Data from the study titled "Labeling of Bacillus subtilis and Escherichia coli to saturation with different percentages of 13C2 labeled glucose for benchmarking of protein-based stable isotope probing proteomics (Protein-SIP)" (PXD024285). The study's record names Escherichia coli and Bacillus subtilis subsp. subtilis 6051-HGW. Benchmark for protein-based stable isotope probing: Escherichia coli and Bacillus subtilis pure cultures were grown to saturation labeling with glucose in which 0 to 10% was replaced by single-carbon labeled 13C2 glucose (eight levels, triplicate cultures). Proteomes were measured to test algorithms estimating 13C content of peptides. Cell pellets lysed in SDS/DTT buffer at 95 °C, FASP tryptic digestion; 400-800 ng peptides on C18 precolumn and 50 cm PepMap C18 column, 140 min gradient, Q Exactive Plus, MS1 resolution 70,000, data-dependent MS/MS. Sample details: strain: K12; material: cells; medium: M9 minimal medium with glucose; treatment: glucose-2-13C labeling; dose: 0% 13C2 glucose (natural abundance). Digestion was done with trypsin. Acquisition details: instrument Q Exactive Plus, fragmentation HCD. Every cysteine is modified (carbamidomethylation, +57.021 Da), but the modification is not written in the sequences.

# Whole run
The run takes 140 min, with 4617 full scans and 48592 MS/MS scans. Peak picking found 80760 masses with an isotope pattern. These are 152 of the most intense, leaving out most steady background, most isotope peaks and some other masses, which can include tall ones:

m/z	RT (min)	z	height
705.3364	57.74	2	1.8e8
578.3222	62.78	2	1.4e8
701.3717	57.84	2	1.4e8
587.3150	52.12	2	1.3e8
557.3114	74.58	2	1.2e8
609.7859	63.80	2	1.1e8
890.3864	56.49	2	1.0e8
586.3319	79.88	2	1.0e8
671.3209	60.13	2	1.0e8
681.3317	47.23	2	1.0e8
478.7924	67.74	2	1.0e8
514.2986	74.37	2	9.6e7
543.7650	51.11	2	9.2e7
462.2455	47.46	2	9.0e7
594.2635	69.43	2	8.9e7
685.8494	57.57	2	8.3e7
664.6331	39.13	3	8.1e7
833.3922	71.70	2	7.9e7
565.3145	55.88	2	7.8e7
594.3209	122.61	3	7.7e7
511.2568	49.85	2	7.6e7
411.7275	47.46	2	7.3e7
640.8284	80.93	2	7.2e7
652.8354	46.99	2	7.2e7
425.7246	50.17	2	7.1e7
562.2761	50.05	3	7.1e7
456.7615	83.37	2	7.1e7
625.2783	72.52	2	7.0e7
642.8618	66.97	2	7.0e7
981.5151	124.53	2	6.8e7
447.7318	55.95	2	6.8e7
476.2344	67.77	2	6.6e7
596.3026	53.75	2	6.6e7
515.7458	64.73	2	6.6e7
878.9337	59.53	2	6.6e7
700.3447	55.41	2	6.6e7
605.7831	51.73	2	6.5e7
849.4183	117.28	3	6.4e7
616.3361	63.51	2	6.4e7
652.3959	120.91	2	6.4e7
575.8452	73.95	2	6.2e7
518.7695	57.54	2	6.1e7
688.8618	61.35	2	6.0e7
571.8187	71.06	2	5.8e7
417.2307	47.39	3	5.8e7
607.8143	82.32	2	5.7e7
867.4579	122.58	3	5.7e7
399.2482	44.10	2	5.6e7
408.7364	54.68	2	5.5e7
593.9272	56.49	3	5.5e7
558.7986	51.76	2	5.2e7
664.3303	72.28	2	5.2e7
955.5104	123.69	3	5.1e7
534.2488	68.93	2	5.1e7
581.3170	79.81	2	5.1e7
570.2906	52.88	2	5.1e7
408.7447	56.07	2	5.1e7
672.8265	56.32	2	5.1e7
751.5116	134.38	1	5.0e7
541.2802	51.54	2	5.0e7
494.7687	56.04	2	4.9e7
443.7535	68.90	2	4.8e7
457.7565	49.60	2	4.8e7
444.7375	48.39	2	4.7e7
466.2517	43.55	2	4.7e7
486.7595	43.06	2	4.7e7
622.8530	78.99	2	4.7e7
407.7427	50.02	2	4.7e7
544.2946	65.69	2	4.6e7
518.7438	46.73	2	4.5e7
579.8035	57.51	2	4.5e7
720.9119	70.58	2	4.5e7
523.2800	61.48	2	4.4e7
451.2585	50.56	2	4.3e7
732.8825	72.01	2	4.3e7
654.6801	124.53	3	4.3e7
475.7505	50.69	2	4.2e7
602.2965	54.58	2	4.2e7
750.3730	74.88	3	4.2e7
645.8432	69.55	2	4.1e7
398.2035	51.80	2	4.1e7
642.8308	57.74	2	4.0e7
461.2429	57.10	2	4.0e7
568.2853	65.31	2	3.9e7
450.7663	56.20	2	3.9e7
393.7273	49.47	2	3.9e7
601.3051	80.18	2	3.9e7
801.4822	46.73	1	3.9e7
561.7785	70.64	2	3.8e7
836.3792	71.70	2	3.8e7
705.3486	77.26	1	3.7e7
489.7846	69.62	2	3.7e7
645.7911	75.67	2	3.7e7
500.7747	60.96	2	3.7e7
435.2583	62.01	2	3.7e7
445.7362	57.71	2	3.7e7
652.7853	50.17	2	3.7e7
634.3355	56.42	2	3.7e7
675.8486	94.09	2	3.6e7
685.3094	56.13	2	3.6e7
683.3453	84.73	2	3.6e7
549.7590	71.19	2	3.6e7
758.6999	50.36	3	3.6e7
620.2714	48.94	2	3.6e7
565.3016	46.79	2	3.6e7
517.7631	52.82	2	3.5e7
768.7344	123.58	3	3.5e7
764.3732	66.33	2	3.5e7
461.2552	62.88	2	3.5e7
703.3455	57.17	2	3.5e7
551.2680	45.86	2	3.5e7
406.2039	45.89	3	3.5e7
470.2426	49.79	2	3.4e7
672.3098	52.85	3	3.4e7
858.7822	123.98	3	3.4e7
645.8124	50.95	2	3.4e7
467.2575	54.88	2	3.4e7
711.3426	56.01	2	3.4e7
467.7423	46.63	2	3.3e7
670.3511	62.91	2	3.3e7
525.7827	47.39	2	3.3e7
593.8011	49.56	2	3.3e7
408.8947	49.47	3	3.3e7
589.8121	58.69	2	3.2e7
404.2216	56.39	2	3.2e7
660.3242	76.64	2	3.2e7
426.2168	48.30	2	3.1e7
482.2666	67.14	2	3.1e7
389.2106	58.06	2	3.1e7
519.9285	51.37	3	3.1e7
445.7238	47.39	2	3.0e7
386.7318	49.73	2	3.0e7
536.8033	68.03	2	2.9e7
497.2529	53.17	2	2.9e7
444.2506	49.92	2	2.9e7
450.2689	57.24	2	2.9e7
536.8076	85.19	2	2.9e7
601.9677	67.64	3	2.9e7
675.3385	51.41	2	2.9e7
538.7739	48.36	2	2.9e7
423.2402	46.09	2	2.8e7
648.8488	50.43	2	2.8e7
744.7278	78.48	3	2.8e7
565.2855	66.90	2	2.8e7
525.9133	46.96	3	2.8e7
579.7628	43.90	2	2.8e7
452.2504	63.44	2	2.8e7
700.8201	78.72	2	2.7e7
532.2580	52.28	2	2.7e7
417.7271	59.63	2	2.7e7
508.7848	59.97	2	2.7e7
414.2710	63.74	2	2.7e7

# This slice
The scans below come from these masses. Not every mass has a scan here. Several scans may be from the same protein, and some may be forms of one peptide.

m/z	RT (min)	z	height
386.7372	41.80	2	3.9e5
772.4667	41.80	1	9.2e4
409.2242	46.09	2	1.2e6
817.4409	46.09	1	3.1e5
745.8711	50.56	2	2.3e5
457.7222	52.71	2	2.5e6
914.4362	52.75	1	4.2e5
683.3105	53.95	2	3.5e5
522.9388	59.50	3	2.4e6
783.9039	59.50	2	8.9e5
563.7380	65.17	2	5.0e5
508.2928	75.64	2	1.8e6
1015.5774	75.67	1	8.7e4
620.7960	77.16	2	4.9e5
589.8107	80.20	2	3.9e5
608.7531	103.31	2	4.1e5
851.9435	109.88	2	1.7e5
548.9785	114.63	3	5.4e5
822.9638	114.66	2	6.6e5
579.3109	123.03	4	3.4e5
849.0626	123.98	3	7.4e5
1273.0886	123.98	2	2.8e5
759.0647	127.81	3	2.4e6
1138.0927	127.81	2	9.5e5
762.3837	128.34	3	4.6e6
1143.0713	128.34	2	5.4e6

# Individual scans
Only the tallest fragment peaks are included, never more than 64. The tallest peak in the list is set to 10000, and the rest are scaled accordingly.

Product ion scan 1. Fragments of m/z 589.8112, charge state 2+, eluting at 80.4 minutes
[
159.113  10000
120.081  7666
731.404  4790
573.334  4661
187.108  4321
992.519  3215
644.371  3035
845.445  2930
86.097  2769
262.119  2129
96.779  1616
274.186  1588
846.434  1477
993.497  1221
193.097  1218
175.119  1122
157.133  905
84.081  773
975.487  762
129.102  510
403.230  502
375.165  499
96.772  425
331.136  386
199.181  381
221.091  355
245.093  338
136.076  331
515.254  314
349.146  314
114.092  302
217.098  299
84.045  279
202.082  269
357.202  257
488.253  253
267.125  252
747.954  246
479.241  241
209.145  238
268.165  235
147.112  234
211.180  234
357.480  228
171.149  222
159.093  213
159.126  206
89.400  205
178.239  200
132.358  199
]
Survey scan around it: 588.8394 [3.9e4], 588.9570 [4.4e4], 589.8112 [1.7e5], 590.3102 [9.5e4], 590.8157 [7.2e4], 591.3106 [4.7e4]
Peak labels:
| m/z | ion |
|---|---|
| 175.12 | y1 +R |
| 274.19 | y2 +V |
| 403.23 | y3 +E |
| 573.33 | y5 +GL |
| 644.37 | y6 +A |
| 731.40 | y7 +S |
| 845.45 | y8 +N |
| 992.52 | y9 +F |
| 187.11 | b2 +SV |
| 357.20 | y7-18(2+) |
| 975.49 | y9-17 |
| 159.11 | a2 |
| 202.08 | internal NS |
| 262.12 | internal FN |
| 84.05 | imm(E-18) |
| 86.10 | imm(L/I) |
| 120.08 | imm(F) |
Proposed peptides:
* SVFNSAGLEVR (firm, 99%)
Protein: Aspartate aminotransferase (aspC, P00509)

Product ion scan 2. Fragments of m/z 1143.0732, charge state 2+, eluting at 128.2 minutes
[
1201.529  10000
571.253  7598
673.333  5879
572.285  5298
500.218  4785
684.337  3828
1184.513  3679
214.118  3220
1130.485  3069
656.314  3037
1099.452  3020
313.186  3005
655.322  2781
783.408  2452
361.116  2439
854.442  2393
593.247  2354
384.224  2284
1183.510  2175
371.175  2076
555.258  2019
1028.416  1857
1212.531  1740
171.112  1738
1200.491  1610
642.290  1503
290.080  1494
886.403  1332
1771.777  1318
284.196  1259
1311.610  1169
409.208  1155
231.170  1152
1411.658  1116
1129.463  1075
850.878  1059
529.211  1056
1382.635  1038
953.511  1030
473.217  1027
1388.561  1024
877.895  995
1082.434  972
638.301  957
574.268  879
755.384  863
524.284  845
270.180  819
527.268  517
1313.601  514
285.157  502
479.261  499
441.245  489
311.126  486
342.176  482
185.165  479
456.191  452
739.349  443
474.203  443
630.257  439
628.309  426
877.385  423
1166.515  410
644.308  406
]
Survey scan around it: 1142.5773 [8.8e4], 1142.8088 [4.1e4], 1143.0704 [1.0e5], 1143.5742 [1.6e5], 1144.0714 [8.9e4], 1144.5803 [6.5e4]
Peak labels:
| m/z | ion |
|---|---|
| 231.17 | y2 +VL |
| 214.12 | b2 +VN |
| 313.19 | b3 +V |
| 384.22 | b4 +A |
| 441.25 | b5 +G |
| 572.29 | b6 +M |
| 673.33 | b7 +T |
| 1130.49 | b11 |
| 1201.53 | b12 +A |
| 1411.66 | b14 +PL |
| 1771.78 | b17 +CEA |
| 284.20 | y3-18 |
| 555.26 | b6-17 |
| 655.32 | b7-18 |
| 1183.51 | b12-18 |
| 1184.51 | b12-17 |
| 171.11 | internal VA |
| 270.18 | internal VAV |
| 285.16 | internal NVA |
| 290.08 | internal CE |
| 342.18 | internal NVAG |
| 361.12 | internal DNM |
| 371.18 | internal PLC |
| 474.20 | internal LCEA |
| 500.22 | internal PLCE |
| 571.25 | internal PLCEA |
| 684.34 | internal PLCEAI |
Proposed peptides:
* VNVAGMTPDNMAPLCEAIVAVL (firm, 99%)
Protein: Aspartate aminotransferase (aspC, P00509)

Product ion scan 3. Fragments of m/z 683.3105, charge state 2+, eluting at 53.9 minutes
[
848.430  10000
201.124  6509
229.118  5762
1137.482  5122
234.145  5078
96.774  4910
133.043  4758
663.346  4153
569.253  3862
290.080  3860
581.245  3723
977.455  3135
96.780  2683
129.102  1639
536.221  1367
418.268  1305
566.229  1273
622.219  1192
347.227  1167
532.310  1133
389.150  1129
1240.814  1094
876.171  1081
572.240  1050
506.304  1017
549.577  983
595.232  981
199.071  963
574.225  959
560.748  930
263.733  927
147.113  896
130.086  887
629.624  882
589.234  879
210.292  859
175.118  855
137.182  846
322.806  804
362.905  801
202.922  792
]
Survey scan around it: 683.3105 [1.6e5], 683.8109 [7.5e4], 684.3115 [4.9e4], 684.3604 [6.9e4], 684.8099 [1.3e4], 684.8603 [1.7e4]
Peak labels:
| m/z | ion |
|---|---|
| 147.11 | y1 +K |
| 234.15 | y2 +S |
| 347.23 | y3 +L |
| 418.27 | y4 +A |
| 532.31 | y5 +N |
| 663.35 | y6 +M |
| 848.43 | y8 +GQ |
| 977.46 | y9 +E |
| 1137.48 | y10 +C |
| 569.25 | y10(2+) |
| 229.12 | b2 +VE |
| 389.15 | b3 +C |
| 129.10 | y1-18 |
| 130.09 | y1-17 |
| 560.75 | y10-17(2+) |
| 201.12 | a2 |
| 290.08 | internal EC |
| 133.04 | imm(C(cam)) |
Proposed peptides:
* VECEGQMNALSK (firm, 99%)
Protein: Replicative helicase loader DnaC (dnaC, P0AEF2)

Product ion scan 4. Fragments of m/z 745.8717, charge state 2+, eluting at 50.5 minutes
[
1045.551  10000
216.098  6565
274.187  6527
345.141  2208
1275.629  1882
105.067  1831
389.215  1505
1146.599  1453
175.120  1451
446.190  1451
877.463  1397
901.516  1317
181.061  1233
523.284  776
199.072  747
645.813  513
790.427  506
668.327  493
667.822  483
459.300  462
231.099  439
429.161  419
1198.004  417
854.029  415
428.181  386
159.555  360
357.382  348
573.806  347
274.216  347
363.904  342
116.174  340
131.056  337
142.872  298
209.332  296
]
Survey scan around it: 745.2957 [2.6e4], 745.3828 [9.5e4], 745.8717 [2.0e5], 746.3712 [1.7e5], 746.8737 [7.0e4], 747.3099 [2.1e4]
Peak labels:
| m/z | ion |
|---|---|
| 459.30 | y4 |
| 790.43 | y7 +TTE |
| 877.46 | y8 +S |
| 1045.55 | y10 +PA |
| 523.28 | y10(2+) |
| 1146.60 | y11 +T |
| 573.81 | y11(2+) |
| 1275.63 | y12 +E |
| 216.10 | b2 +SQ |
| 345.14 | b3 +E |
| 446.19 | b4 +T |
| 199.07 | b2-17 |
| 428.18 | b4-18 |
| 429.16 | b4-17 |
| 231.10 | internal ET |
Proposed peptides:
* SQETPASTTEAQIK (good, 90%)
Protein: Lipophilic envelope-spanning tunnel protein B (letB, P76272)

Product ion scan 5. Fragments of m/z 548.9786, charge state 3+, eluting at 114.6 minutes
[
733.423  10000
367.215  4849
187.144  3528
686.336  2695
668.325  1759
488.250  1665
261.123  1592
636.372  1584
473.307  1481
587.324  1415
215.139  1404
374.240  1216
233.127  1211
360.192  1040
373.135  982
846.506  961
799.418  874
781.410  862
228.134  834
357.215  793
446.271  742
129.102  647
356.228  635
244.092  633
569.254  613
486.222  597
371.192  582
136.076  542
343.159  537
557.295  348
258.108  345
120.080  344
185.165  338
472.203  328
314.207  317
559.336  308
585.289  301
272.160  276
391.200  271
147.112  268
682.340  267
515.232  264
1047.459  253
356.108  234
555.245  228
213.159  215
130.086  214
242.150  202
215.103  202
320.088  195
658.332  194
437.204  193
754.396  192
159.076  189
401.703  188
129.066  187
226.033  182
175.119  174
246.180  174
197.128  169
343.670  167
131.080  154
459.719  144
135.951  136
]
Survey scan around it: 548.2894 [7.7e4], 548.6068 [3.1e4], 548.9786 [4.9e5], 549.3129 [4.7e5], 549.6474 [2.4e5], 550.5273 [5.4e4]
Peak labels:
| m/z | ion |
|---|---|
| 147.11 | y1 +K |
| 246.18 | y2 +V |
| 374.24 | y3 +Q |
| 473.31 | y4 +V |
| 636.37 | y5 +Y |
| 733.42 | y6 +P |
| 367.22 | y6(2+) |
| 846.51 | y7 +L |
| 215.14 | b2 +TI |
| 314.21 | b3 +V |
| 557.30 | b5 +DQ |
| 686.34 | b6 +E |
| 799.42 | b7 +L |
| 129.10 | y1-18 |
| 130.09 | y1-17 |
| 356.23 | y3-18 |
| 357.22 | y3-17 |
| 197.13 | b2-18 |
| 668.33 | b6-18 |
| 781.41 | b7-18 |
| 187.14 | a2 |
| 185.17 | internal IV-28 |
| 213.16 | internal IV |
| 215.10 | internal VD |
| 228.13 | internal VQ |
| 233.13 | internal PY-28 |
| 244.09 | internal DQ |
| 258.11 | internal QE |
| 261.12 | internal PY |
| 343.16 | internal VDQ |
| 360.19 | internal PYV |
| 371.19 | internal QEL |
| 373.14 | internal DQE |
| 391.20 | internal YVQ |
| 472.20 | internal VDQE |
| 486.22 | internal DQEL |
| 488.25 | internal PYVQ |
| 136.08 | imm(Y) |
Proposed peptides:
* TIVDQELLPYVQVK (firm, 99%)
Protein: Intermembrane phospholipid transport system binding protein MlaC (mlaC, P0ADV7)

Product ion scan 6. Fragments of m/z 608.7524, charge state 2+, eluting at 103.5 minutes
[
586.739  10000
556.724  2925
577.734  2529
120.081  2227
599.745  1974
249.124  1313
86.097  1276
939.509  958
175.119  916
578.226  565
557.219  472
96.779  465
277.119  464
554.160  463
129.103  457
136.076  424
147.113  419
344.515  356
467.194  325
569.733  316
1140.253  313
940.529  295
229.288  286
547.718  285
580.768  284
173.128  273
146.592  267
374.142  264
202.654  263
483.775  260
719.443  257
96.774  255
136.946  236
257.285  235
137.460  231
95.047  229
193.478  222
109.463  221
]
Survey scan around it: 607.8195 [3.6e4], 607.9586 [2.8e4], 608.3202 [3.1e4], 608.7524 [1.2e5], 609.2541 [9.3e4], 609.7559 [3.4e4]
Peak labels: nothing assigned
Proposed peptides: no reliable match

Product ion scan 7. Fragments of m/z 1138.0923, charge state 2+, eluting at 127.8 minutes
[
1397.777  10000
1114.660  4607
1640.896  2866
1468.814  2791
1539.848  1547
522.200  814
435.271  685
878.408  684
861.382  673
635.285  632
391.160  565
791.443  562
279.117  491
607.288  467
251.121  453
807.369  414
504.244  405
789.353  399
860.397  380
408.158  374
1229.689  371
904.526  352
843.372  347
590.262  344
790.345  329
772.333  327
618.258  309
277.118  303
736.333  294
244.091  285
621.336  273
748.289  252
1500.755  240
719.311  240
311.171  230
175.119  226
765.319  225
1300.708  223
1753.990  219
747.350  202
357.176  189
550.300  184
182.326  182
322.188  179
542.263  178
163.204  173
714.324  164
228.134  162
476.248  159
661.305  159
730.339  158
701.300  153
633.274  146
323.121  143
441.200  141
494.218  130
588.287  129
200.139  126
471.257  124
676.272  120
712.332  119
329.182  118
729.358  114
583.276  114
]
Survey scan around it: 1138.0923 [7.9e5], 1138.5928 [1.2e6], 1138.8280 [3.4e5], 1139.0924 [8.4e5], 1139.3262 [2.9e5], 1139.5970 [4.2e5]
Peak labels:
| m/z | ion |
|---|---|
| 175.12 | y1 +R |
| 322.19 | y2 +F |
| 435.27 | y3 +L |
| 550.30 | y4 +D |
| 621.34 | y5 +A |
| 791.44 | y7 +GL |
| 904.53 | y8 +L |
| 1114.66 | y10 +PI |
| 1229.69 | y11 +D |
| 1397.78 | y13 +PA |
| 1468.81 | y14 +A |
| 1539.85 | y15 +A |
| 1640.90 | y16 +T |
| 1753.99 | y17 +I |
| 279.12 | b2 +MF |
| 408.16 | b3 +E |
| 522.20 | b4 +N |
| 635.29 | b5 +I |
| 736.33 | b6 +T |
| 807.37 | b7 +A |
| 878.41 | b8 +A |
| 618.26 | b5-17 |
| 719.31 | b6-17 |
| 789.35 | b7-18 |
| 790.35 | b7-17 |
| 860.40 | b8-18 |
| 861.38 | b8-17 |
| 251.12 | a2 |
| 607.29 | a5 |
| 200.14 | internal NI-28 |
| 228.13 | internal NI |
| 244.09 | internal EN |
| 277.12 | internal FE |
| 311.17 | internal AAPA |
| 329.18 | internal NIT |
| 357.18 | internal ENI |
| 391.16 | internal FEN |
| 504.24 | internal FENI |
Proposed peptides:
* MFENITAAPADPILGLADLFR (firm, 99%)
Protein: Aspartate aminotransferase (aspC, P00509)

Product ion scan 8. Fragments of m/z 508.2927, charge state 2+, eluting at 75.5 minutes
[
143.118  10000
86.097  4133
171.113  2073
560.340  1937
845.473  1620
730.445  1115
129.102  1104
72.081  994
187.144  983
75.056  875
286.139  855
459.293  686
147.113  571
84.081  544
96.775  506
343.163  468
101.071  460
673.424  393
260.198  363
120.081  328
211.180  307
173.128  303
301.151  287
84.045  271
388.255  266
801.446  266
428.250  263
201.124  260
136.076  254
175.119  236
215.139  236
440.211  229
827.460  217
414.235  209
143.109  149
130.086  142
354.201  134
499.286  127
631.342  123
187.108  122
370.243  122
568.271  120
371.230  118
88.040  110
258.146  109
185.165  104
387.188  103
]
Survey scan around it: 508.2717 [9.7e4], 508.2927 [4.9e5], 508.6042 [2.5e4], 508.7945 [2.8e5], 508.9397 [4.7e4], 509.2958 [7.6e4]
Peak labels:
| m/z | ion |
|---|---|
| 147.11 | y1 +K |
| 260.20 | y2 +L |
| 388.26 | y3 +Q |
| 459.29 | y4 +A |
| 560.34 | y5 +T |
| 673.42 | y6 +L |
| 730.45 | y7 +G |
| 845.47 | y8 +D |
| 171.11 | b2 +GI |
| 286.14 | b3 +D |
| 343.16 | b4 +G |
| 129.10 | y1-18 |
| 130.09 | y1-17 |
| 370.24 | y3-18 |
| 371.23 | y3-17 |
| 827.46 | y8-18 |
| 414.24 | y8-18(2+) |
| 143.12 | a2 |
| 258.15 | a3 |
| 499.29 | parent-18(2+) |
| 187.14 | internal LT-28 |
| 215.14 | internal LT |
| 301.15 | internal TAQ |
| 387.19 | internal DGLT |
| 84.05 | imm(Q-17) |
| 84.08 | imm(K-17) |
| 86.10 | imm(L/I) |
| 88.04 | imm(D) |
| 101.07 | imm(Q) |
Proposed peptides:
* GIDGLTAQLK (firm, 99%)
Protein: Intermembrane phospholipid transport system binding protein MlaC (mlaC, P0ADV7)

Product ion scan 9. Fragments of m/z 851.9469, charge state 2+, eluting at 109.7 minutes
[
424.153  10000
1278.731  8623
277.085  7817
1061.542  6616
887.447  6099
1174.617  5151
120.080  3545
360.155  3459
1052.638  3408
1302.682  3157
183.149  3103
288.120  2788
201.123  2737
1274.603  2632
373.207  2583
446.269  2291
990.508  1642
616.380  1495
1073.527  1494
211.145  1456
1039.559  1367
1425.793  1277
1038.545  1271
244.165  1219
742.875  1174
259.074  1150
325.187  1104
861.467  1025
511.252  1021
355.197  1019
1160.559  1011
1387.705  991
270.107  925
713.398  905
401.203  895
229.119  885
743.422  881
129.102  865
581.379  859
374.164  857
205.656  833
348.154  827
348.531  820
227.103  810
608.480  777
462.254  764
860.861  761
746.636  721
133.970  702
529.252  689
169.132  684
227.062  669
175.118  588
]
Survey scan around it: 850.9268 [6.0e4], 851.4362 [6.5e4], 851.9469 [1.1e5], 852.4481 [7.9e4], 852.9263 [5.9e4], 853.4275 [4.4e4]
Peak labels:
| m/z | ion |
|---|---|
| 175.12 | y1 +R |
| 446.27 | y4 +TGL |
| 616.38 | y6 +GI |
| 861.47 | y8 +NM |
| 990.51 | y9 +E |
| 1061.54 | y10 +A |
| 1174.62 | y11 +L |
| 1302.68 | y12 +Q |
| 288.12 | b3 +ATD |
| 401.20 | b4 +I |
| 529.25 | b5 +Q |
| 270.11 | b3-18 |
| 511.25 | b5-18 |
| 373.21 | a4 |
Proposed peptides:
* ATDIQLAENMGITGLR (firm, 99%)
Protein: Histidine biosynthesis bifunctional protein HisB (hisB, P06987)

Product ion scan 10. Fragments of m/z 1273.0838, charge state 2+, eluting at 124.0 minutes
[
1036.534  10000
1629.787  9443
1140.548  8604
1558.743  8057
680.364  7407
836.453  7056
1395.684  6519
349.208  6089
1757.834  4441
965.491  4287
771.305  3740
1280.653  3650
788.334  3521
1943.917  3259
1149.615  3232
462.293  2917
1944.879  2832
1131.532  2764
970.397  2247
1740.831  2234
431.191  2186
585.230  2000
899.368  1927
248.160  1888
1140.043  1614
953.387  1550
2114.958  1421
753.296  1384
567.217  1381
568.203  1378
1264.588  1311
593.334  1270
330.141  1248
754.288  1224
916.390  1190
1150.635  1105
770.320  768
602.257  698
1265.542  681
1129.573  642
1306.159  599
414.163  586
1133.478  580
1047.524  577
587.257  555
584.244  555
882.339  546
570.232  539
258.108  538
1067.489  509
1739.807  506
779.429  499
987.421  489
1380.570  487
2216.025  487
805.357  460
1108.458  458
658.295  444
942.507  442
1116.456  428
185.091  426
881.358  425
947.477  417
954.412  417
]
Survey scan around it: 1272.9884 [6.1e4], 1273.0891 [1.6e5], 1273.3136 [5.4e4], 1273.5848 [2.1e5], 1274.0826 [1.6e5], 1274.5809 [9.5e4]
Peak labels:
| m/z | ion |
|---|---|
| 248.16 | y2 +TK |
| 349.21 | y3 +T |
| 462.29 | y4 +I |
| 593.33 | y5 +M |
| 680.36 | y6 +S |
| 779.43 | y7 +V |
| 836.45 | y8 +G |
| 965.49 | y9 +E |
| 1036.53 | y10 +A |
| 1149.62 | y11 +I |
| 1280.65 | y12 +M |
| 1395.68 | y13 +D |
| 1558.74 | y14 +Y |
| 1629.79 | y15 +A |
| 1757.83 | y16 +Q |
| 1943.92 | y17 +W |
| 2114.96 | y19 +GN |
| 2216.03 | y20 +T |
| 330.14 | b3 +NSQ |
| 431.19 | b4 +T |
| 602.26 | b6 +GN |
| 788.33 | b7 +W |
| 916.39 | b8 +Q |
| 987.42 | b9 +A |
| 947.48 | y9-18 |
| 1739.81 | y16-18 |
| 1740.83 | y16-17 |
| 414.16 | b4-17 |
| 584.24 | b6-18 |
| 585.23 | b6-17 |
| 770.32 | b7-18 |
| 771.31 | b7-17 |
| 899.37 | b8-17 |
| 970.40 | b9-17 |
| 1133.48 | b10-17 |
| 1264.59 | parent-17(2+) |
| 258.11 | internal AEG |
Proposed peptides:
* NSQTGNWQAYDMIAEGVSMITTK (firm, 99%)
Protein: Intermembrane phospholipid transport system binding protein MlaC (mlaC, P0ADV7)

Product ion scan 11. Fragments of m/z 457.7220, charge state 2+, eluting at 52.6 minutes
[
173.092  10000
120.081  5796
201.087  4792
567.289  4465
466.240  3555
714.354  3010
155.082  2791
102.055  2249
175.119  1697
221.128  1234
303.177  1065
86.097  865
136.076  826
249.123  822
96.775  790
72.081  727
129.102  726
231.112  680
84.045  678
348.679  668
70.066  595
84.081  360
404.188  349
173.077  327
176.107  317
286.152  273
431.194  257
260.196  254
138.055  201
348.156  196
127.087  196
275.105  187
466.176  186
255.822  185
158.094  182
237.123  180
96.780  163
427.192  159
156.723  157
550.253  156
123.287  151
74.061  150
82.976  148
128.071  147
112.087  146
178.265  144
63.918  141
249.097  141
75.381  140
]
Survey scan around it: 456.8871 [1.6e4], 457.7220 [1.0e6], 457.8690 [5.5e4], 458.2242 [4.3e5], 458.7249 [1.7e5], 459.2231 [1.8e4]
Peak labels:
| m/z | ion |
|---|---|
| 175.12 | y1 +R |
| 303.18 | y2 +Q |
| 466.24 | y3 +Y |
| 567.29 | y4 +T |
| 714.35 | y5 +F |
| 201.09 | b2 +AE |
| 348.16 | b3 +F |
| 158.09 | y1-17 |
| 286.15 | y2-17 |
| 348.68 | y5-18(2+) |
| 431.19 | b4-18 |
| 173.09 | a2 |
| 221.13 | internal FT-28 |
| 231.11 | internal FT-18 |
| 249.12 | internal FT |
| 74.06 | imm(T) |
| 84.05 | imm(E-18) |
| 102.06 | imm(E) |
| 112.09 | imm(R-17) |
| 120.08 | imm(F) |
| 136.08 | imm(Y) |
Proposed peptides:
* AEFTYQR (firm, 99%)
Protein: Histidine biosynthesis bifunctional protein HisB (hisB, P06987)

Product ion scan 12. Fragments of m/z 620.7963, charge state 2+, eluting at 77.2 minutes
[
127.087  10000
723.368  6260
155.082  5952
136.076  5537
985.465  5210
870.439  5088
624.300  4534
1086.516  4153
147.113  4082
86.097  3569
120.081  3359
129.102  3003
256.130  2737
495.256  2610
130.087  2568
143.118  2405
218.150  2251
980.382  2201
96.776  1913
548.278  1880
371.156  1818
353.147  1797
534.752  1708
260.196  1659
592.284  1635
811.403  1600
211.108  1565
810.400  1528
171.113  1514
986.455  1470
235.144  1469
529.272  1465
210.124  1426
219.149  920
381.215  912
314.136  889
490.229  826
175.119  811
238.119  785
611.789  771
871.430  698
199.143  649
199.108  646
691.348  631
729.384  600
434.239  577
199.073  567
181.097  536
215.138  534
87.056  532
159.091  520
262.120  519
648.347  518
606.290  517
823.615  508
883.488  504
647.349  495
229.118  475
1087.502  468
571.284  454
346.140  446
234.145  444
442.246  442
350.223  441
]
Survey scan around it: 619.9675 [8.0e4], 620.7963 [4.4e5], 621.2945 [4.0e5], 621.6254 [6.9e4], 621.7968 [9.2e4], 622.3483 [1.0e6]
Peak labels:
| m/z | ion |
|---|---|
| 147.11 | y1 +K |
| 218.15 | y2 +A |
| 381.22 | y3 +Y |
| 495.26 | y4 +N |
| 624.30 | y5 +E |
| 723.37 | y6 +V |
| 870.44 | y7 +F |
| 985.47 | y8 +D |
| 1086.52 | y9 +T |
| 592.28 | y10(2+) +P |
| 155.08 | b2 +GP |
| 256.13 | b3 +T |
| 371.16 | b4 +D |
| 129.10 | y1-18 |
| 130.09 | y1-17 |
| 606.29 | y5-18 |
| 534.75 | y9-18(2+) |
| 238.12 | b3-18 |
| 353.15 | b4-18 |
| 127.09 | a2 |
| 611.79 | parent-18(2+) |
| 171.11 | internal PT-28 |
| 181.10 | internal PT-18 |
| 199.11 | internal PT |
| 211.11 | internal VE-18 |
| 229.12 | internal VE |
| 314.14 | internal PTD |
| 490.23 | internal FVEN |
| 87.06 | imm(N) |
| 120.08 | imm(F) |
| 136.08 | imm(Y) |
Proposed peptides:
* GPTDFVENYAK (firm, 99%)
Protein: Thymidine phosphorylase (deoA, P07650)

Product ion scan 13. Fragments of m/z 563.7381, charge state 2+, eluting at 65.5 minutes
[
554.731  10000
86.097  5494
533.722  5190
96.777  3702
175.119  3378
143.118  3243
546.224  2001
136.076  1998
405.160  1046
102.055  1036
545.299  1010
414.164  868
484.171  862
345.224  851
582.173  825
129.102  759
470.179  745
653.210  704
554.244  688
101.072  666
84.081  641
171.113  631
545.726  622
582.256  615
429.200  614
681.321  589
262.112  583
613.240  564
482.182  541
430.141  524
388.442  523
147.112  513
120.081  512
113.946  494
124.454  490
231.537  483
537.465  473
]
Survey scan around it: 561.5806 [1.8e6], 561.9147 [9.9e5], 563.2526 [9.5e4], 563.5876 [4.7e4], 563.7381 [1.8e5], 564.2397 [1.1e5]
Peak labels:
| m/z | ion |
|---|---|
| 175.12 | y1 +R |
| 345.22 | y3 +GL |
| 545.30 | y5 +AE |
| 414.16 | y7(2+) +ED(ca) |
| 171.11 | b2 +GL |
| 429.20 | b4 +EE |
| 582.17 | b5 +D(ca) |
| 653.21 | b6 +A |
| 405.16 | y7-18(2+) |
| 470.18 | y8-17(2+) |
| 143.12 | a2 |
| 554.73 | parent-18(2+) |
| 86.10 | imm(L/I) |
| 102.06 | imm(E) |
Proposed peptides:
* GLEEDAEGLR plus a calcium ion in place of two protons (+37.947 Da), site not determined (good, 90%)
Protein: Aspartate aminotransferase (aspC, P00509)

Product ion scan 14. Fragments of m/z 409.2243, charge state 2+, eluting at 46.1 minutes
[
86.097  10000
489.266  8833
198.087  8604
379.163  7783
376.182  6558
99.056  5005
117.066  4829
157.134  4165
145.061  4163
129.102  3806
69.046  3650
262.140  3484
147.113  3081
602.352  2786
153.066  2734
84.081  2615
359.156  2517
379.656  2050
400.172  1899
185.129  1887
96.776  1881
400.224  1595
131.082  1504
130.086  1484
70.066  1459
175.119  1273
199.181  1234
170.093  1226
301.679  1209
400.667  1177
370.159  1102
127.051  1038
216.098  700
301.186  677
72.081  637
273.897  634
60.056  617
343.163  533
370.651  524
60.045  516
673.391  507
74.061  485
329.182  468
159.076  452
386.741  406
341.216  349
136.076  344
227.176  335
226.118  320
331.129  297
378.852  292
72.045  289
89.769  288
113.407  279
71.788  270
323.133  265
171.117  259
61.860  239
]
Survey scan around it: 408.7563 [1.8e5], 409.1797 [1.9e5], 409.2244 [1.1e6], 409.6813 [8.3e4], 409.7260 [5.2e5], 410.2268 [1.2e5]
Peak labels:
| m/z | ion |
|---|---|
| 147.11 | y1 +K |
| 262.14 | y2 +D |
| 376.18 | y3 +N |
| 489.27 | y4 +I |
| 602.35 | y5 +L |
| 301.68 | y5(2+) |
| 673.39 | y6 +A |
| 145.06 | b2 +GS |
| 216.10 | b3 +A |
| 329.18 | b4 +L |
| 129.10 | y1-18 |
| 130.09 | y1-17 |
| 359.16 | y3-17 |
| 127.05 | b2-18 |
| 198.09 | b3-18 |
| 117.07 | a2 |
| 301.19 | a4 |
| 131.08 | internal SA-28 |
| 157.13 | internal AL-28 |
| 159.08 | internal SA |
| 185.13 | internal AL |
| 199.18 | internal LI-28 |
| 227.18 | internal LI |
| 341.22 | internal LIN |
| 343.16 | internal IND |
| 60.05 | imm(S) |
| 84.08 | imm(K-17) |
| 86.10 | imm(L/I) |
Proposed peptides:
* GSALINDK (firm, 99%)
Protein: Aspartate aminotransferase (aspC, P00509)

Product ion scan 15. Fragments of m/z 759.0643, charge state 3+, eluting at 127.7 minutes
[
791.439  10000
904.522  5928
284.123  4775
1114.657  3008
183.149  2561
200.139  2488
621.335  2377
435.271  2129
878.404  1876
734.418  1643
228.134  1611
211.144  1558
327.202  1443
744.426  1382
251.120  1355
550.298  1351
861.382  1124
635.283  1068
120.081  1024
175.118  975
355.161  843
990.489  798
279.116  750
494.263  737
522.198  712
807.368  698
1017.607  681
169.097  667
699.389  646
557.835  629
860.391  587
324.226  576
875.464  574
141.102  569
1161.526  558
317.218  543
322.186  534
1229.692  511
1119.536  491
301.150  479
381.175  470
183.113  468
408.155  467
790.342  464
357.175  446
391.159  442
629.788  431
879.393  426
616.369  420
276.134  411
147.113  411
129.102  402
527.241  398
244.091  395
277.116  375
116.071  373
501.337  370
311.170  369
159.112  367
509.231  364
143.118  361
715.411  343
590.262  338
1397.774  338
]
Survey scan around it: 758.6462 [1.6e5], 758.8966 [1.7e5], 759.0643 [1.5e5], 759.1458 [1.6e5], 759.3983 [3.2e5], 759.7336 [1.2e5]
Same neutral mass as scan 7, in a different charge state and at about the same time. The peaks in common include scan 7's y3, y4, y5, y7, y8, y10, y11 and y13.
Peak labels:
| m/z | ion |
|---|---|
| 175.12 | y1 +R |
| 322.19 | y2 +F |
| 435.27 | y3 +L |
| 550.30 | y4 +D |
| 621.34 | y5 +A |
| 311.17 | y5(2+) |
| 734.42 | y6 +L |
| 791.44 | y7 +G |
| 904.52 | y8 +L |
| 1017.61 | y9 +I |
| 1114.66 | y10 +P |
| 557.84 | y10(2+) |
| 1229.69 | y11 +D |
| 1397.77 | y13 +PA |
| 699.39 | y13(2+) |
| 279.12 | b2 +MF |
| 408.16 | b3 +E |
| 522.20 | b4 +N |
| 635.28 | b5 +I |
| 807.37 | b7 +TA |
| 878.40 | b8 +A |
| 1161.53 | b11 +PAD |
| 790.34 | b7-17 |
| 860.39 | b8-18 |
| 861.38 | b8-17 |
| 251.12 | a2 |
| 141.10 | internal AP-28 |
| 169.10 | internal AP |
| 183.15 | internal PI-28 |
| 211.14 | internal PI |
| 244.09 | internal EN |
| 277.12 | internal FE |
| 284.12 | internal PAD |
| 324.23 | internal PIL |
| 355.16 | internal APAD |
| 357.18 | internal ENI |
| 381.18 | internal PADP |
| 391.16 | internal FEN |
| 494.26 | internal PADPI |
| 120.08 | imm(F) |
Proposed peptides:
* MFENITAAPADPILGLADLFR (firm, 99%)
Protein: Aspartate aminotransferase (aspC, P00509)
Likely interfering peptide: NLVFQIGANATQQISVNIEDMGADALGIK, 4+, precursor 758.40. Ions: y1 147.11, b2 228.13, y3 317.22, b3 327.20, y5 501.34, y6 616.37, b6 715.41, y8 744.43, y9 875.46, y10 990.49, y11 1119.54

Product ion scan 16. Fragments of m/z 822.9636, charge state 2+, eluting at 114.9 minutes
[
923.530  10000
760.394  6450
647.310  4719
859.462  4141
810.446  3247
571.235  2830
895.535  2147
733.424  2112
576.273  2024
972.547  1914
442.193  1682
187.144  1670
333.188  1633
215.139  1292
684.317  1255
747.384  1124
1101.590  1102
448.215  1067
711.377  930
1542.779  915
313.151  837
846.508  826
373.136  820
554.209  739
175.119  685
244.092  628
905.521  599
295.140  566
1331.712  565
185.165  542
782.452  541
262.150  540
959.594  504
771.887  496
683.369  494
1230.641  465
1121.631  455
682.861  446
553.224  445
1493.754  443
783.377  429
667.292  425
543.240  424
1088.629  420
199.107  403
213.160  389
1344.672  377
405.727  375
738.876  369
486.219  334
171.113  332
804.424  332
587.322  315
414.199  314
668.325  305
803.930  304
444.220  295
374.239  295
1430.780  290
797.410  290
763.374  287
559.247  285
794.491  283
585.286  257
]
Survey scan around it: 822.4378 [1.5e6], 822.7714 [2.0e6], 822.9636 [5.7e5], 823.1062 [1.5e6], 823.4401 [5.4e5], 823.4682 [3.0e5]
Same neutral mass as scan 5, in a different charge state and at about the same time. Recurring here: that scan's b2, y3, y6 and y7.
Peak labels:
| m/z | ion |
|---|---|
| 374.24 | y3 +QVK |
| 733.42 | y6 +PYV |
| 846.51 | y7 +L |
| 959.59 | y8 +L |
| 1088.63 | y9 +E |
| 1331.71 | y11 +DQ |
| 1430.78 | y12 +V |
| 215.14 | b2 +TI |
| 668.33 | b6-18 |
| 187.14 | a2 |
Proposed peptides:
* TIVDQELLPYVQVK (good, 90%)
Protein: Intermembrane phospholipid transport system binding protein MlaC (mlaC, P0ADV7)
Likely interfering peptide: EGTRPAVVIPTNEELVIAQDASR, 3+, precursor 822.44. Ions: y1 175.12, y2 262.15, y3 333.19, b4 444.22, y4 448.22, y5 576.27, y6 647.31, b7 711.38, y7 760.39, b8 810.45, y8 859.46, b9 923.53, y9 972.55, y10 1101.59, b11 1121.63, y12 1344.67, b14 1493.75, y14 1542.78

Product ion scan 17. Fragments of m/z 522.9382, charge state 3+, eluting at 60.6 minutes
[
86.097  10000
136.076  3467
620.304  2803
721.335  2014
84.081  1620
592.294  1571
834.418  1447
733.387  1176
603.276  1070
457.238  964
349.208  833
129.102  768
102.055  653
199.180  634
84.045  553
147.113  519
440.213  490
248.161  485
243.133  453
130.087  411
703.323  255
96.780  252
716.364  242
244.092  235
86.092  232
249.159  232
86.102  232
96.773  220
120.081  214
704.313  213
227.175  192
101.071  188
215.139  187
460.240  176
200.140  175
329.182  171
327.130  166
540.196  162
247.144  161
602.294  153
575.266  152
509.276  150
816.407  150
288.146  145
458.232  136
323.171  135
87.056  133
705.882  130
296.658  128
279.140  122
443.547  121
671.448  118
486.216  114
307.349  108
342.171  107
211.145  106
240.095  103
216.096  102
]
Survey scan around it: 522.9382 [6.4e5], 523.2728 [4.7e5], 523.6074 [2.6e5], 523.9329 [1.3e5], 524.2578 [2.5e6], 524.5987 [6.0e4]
Peak labels:
| m/z | ion |
|---|---|
| 147.11 | y1 +K |
| 248.16 | y2 +T |
| 349.21 | y3 +T |
| 592.29 | y5 +NE |
| 721.34 | y6 +E |
| 834.42 | y7 +L |
| 200.14 | b2 +KA |
| 329.18 | b3 +E |
| 457.24 | b4 +Q |
| 620.30 | b5 +Y |
| 733.39 | b6 +L |
| 129.10 | y1-18 |
| 130.09 | y1-17 |
| 460.24 | y4-18 |
| 575.27 | y5-17 |
| 703.32 | y6-18 |
| 704.31 | y6-17 |
| 816.41 | y7-18 |
| 440.21 | b4-17 |
| 602.29 | b5-18 |
| 603.28 | b5-17 |
| 716.36 | b6-17 |
| 199.18 | internal LL-28 |
| 215.14 | internal LE-28 |
| 216.10 | internal EN-28 |
| 227.18 | internal LL |
| 243.13 | internal LE |
| 244.09 | internal EN |
| 486.22 | internal LENE |
| 84.05 | imm(E-18) |
| 84.08 | imm(K-17) |
| 86.10 | imm(L/I) |
| 87.06 | imm(N) |
| 101.07 | imm(Q) |
| 102.06 | imm(E) |
| 136.08 | imm(Y) |
Proposed peptides:
* KAEQYLLENETTK (firm, 99%)
Protein: Aspartate aminotransferase (aspC, P00509)

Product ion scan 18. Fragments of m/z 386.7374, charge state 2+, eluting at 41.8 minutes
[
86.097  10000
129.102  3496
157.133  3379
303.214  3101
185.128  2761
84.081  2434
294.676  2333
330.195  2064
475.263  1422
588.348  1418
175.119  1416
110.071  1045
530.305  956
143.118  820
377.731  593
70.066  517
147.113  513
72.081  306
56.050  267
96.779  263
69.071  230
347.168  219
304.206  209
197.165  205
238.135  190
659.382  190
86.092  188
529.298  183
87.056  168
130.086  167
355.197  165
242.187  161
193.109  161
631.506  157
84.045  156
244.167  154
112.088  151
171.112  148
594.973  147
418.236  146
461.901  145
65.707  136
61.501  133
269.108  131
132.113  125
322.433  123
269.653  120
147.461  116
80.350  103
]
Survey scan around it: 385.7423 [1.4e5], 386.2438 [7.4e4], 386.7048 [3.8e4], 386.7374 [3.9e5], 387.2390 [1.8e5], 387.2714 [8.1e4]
Peak labels:
| m/z | ion |
|---|---|
| 175.12 | y1 +R |
| 303.21 | y2 +K |
| 418.24 | y3 +D |
| 475.26 | y4 +G |
| 238.14 | y4(2+) |
| 588.35 | y5 +L |
| 294.68 | y5(2+) |
| 659.38 | y6 +A |
| 330.20 | y6(2+) |
| 185.13 | b2 +IA |
| 157.13 | a2 |
| 377.73 | parent-18(2+) |
| 143.12 | internal LG-28 |
| 171.11 | internal LG |
| 84.08 | imm(K-17) |
| 86.10 | imm(L/I) |
| 112.09 | imm(R-17) |
Proposed peptides:
* IALGDKR (firm, 99%)
Protein: Histidine biosynthesis bifunctional protein HisB (hisB, P06987)

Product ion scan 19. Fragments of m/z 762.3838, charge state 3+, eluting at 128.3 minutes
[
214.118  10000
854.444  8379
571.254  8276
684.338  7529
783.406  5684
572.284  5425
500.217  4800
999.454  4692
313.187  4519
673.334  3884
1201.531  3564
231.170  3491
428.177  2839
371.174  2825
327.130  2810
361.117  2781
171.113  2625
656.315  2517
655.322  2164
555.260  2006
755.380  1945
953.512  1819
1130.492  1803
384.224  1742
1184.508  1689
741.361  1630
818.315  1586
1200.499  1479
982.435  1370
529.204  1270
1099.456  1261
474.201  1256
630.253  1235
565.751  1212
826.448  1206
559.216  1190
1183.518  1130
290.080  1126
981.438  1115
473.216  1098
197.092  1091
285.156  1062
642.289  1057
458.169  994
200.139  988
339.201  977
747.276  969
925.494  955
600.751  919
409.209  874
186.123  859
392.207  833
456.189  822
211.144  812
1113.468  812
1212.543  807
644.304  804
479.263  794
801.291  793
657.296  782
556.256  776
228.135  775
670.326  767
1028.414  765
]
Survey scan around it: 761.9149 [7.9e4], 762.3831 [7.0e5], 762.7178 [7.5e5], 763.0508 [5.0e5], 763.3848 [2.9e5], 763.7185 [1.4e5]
Same neutral mass as scan 2, in a different charge state and at about the same time. Shared peaks include that scan's b2, b3, b4, b6, b7, b11, b12 and y2.
Peak labels:
| m/z | ion |
|---|---|
| 231.17 | y2 +VL |
| 214.12 | b2 +VN |
| 313.19 | b3 +V |
| 384.22 | b4 +A |
| 572.28 | b6 +GM |
| 673.33 | b7 +T |
| 999.45 | b10 +PDN |
| 1130.49 | b11 +M |
| 1201.53 | b12 +A |
| 197.09 | b2-17 |
| 555.26 | b6-17 |
| 655.32 | b7-18 |
| 981.44 | b10-18 |
| 982.44 | b10-17 |
| 1113.47 | b11-17 |
| 1183.52 | b12-18 |
| 1184.51 | b12-17 |
| 186.12 | a2 |
| 228.14 | internal VAG |
| 285.16 | internal NVA |
| 327.13 | internal PDN |
| 361.12 | internal DNM |
| 371.17 | internal PLC |
| 428.18 | internal TPDN |
| 458.17 | internal PDNM |
| 474.20 | internal LCEA |
| 500.22 | internal PLCE |
| 529.20 | internal PDNMA |
| 571.25 | internal PLCEA |
| 684.34 | internal PLCEAI |
Proposed peptides:
* VNVAGMTPDNMAPLCEAIVAVL (good, 90%)
Protein: Aspartate aminotransferase (aspC, P00509)

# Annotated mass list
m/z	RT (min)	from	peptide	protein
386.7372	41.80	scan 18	IALGDKR	hisB
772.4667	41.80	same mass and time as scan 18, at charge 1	IALGDKR	hisB
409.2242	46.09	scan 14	GSALINDK	aspC
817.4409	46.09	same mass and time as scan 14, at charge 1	GSALINDK	aspC
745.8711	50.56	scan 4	SQETPASTTEAQIK	letB
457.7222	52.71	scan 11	AEFTYQR	hisB
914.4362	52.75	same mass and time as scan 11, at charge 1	AEFTYQR	hisB
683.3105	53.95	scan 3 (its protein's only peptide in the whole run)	VECEGQMNALSK	dnaC (rests on one peptide)
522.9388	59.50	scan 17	KAEQYLLENETTK	aspC
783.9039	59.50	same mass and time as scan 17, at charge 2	KAEQYLLENETTK	aspC
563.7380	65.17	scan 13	GLEEDAEGLR + a calcium ion in place of two protons (+37.947 Da) (site open)	aspC
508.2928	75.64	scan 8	GIDGLTAQLK	mlaC
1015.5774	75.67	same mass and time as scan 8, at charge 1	GIDGLTAQLK	mlaC
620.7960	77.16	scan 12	GPTDFVENYAK	deoA
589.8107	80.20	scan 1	SVFNSAGLEVR	aspC
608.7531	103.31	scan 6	unlabelled	-
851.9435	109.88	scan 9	ATDIQLAENMGITGLR	hisB
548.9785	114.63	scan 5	TIVDQELLPYVQVK	mlaC
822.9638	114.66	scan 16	TIVDQELLPYVQVK	mlaC
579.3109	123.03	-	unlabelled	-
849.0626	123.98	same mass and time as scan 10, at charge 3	NSQTGNWQAYDMIAEGVSMITTK	mlaC
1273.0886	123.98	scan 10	NSQTGNWQAYDMIAEGVSMITTK	mlaC
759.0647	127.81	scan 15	MFENITAAPADPILGLADLFR	aspC
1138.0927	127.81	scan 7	MFENITAAPADPILGLADLFR	aspC
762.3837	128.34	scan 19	VNVAGMTPDNMAPLCEAIVAVL	aspC
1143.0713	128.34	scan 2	VNVAGMTPDNMAPLCEAIVAVL	aspC

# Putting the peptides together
- Scans 1, 2, 7, 13, 14, 15, 17 and 19: 6 peptides of Aspartate aminotransferase (aspC, P00509). These scans cover residues 1-21, 51-63, 86-93, 135-145, 220-229 and 375-396 of its 396 residues.
- Scans 5, 8, 10 and 16: 3 peptides of Intermembrane phospholipid transport system binding protein MlaC (mlaC, P0ADV7). These scans cover residues 58-71, 155-177 and 189-198 of its 211 residues.
- Scans 9, 11 and 18: 3 peptides of Histidine biosynthesis bifunctional protein HisB (hisB, P06987). These scans cover residues 132-147, 245-251 and 283-289 of its 355 residues.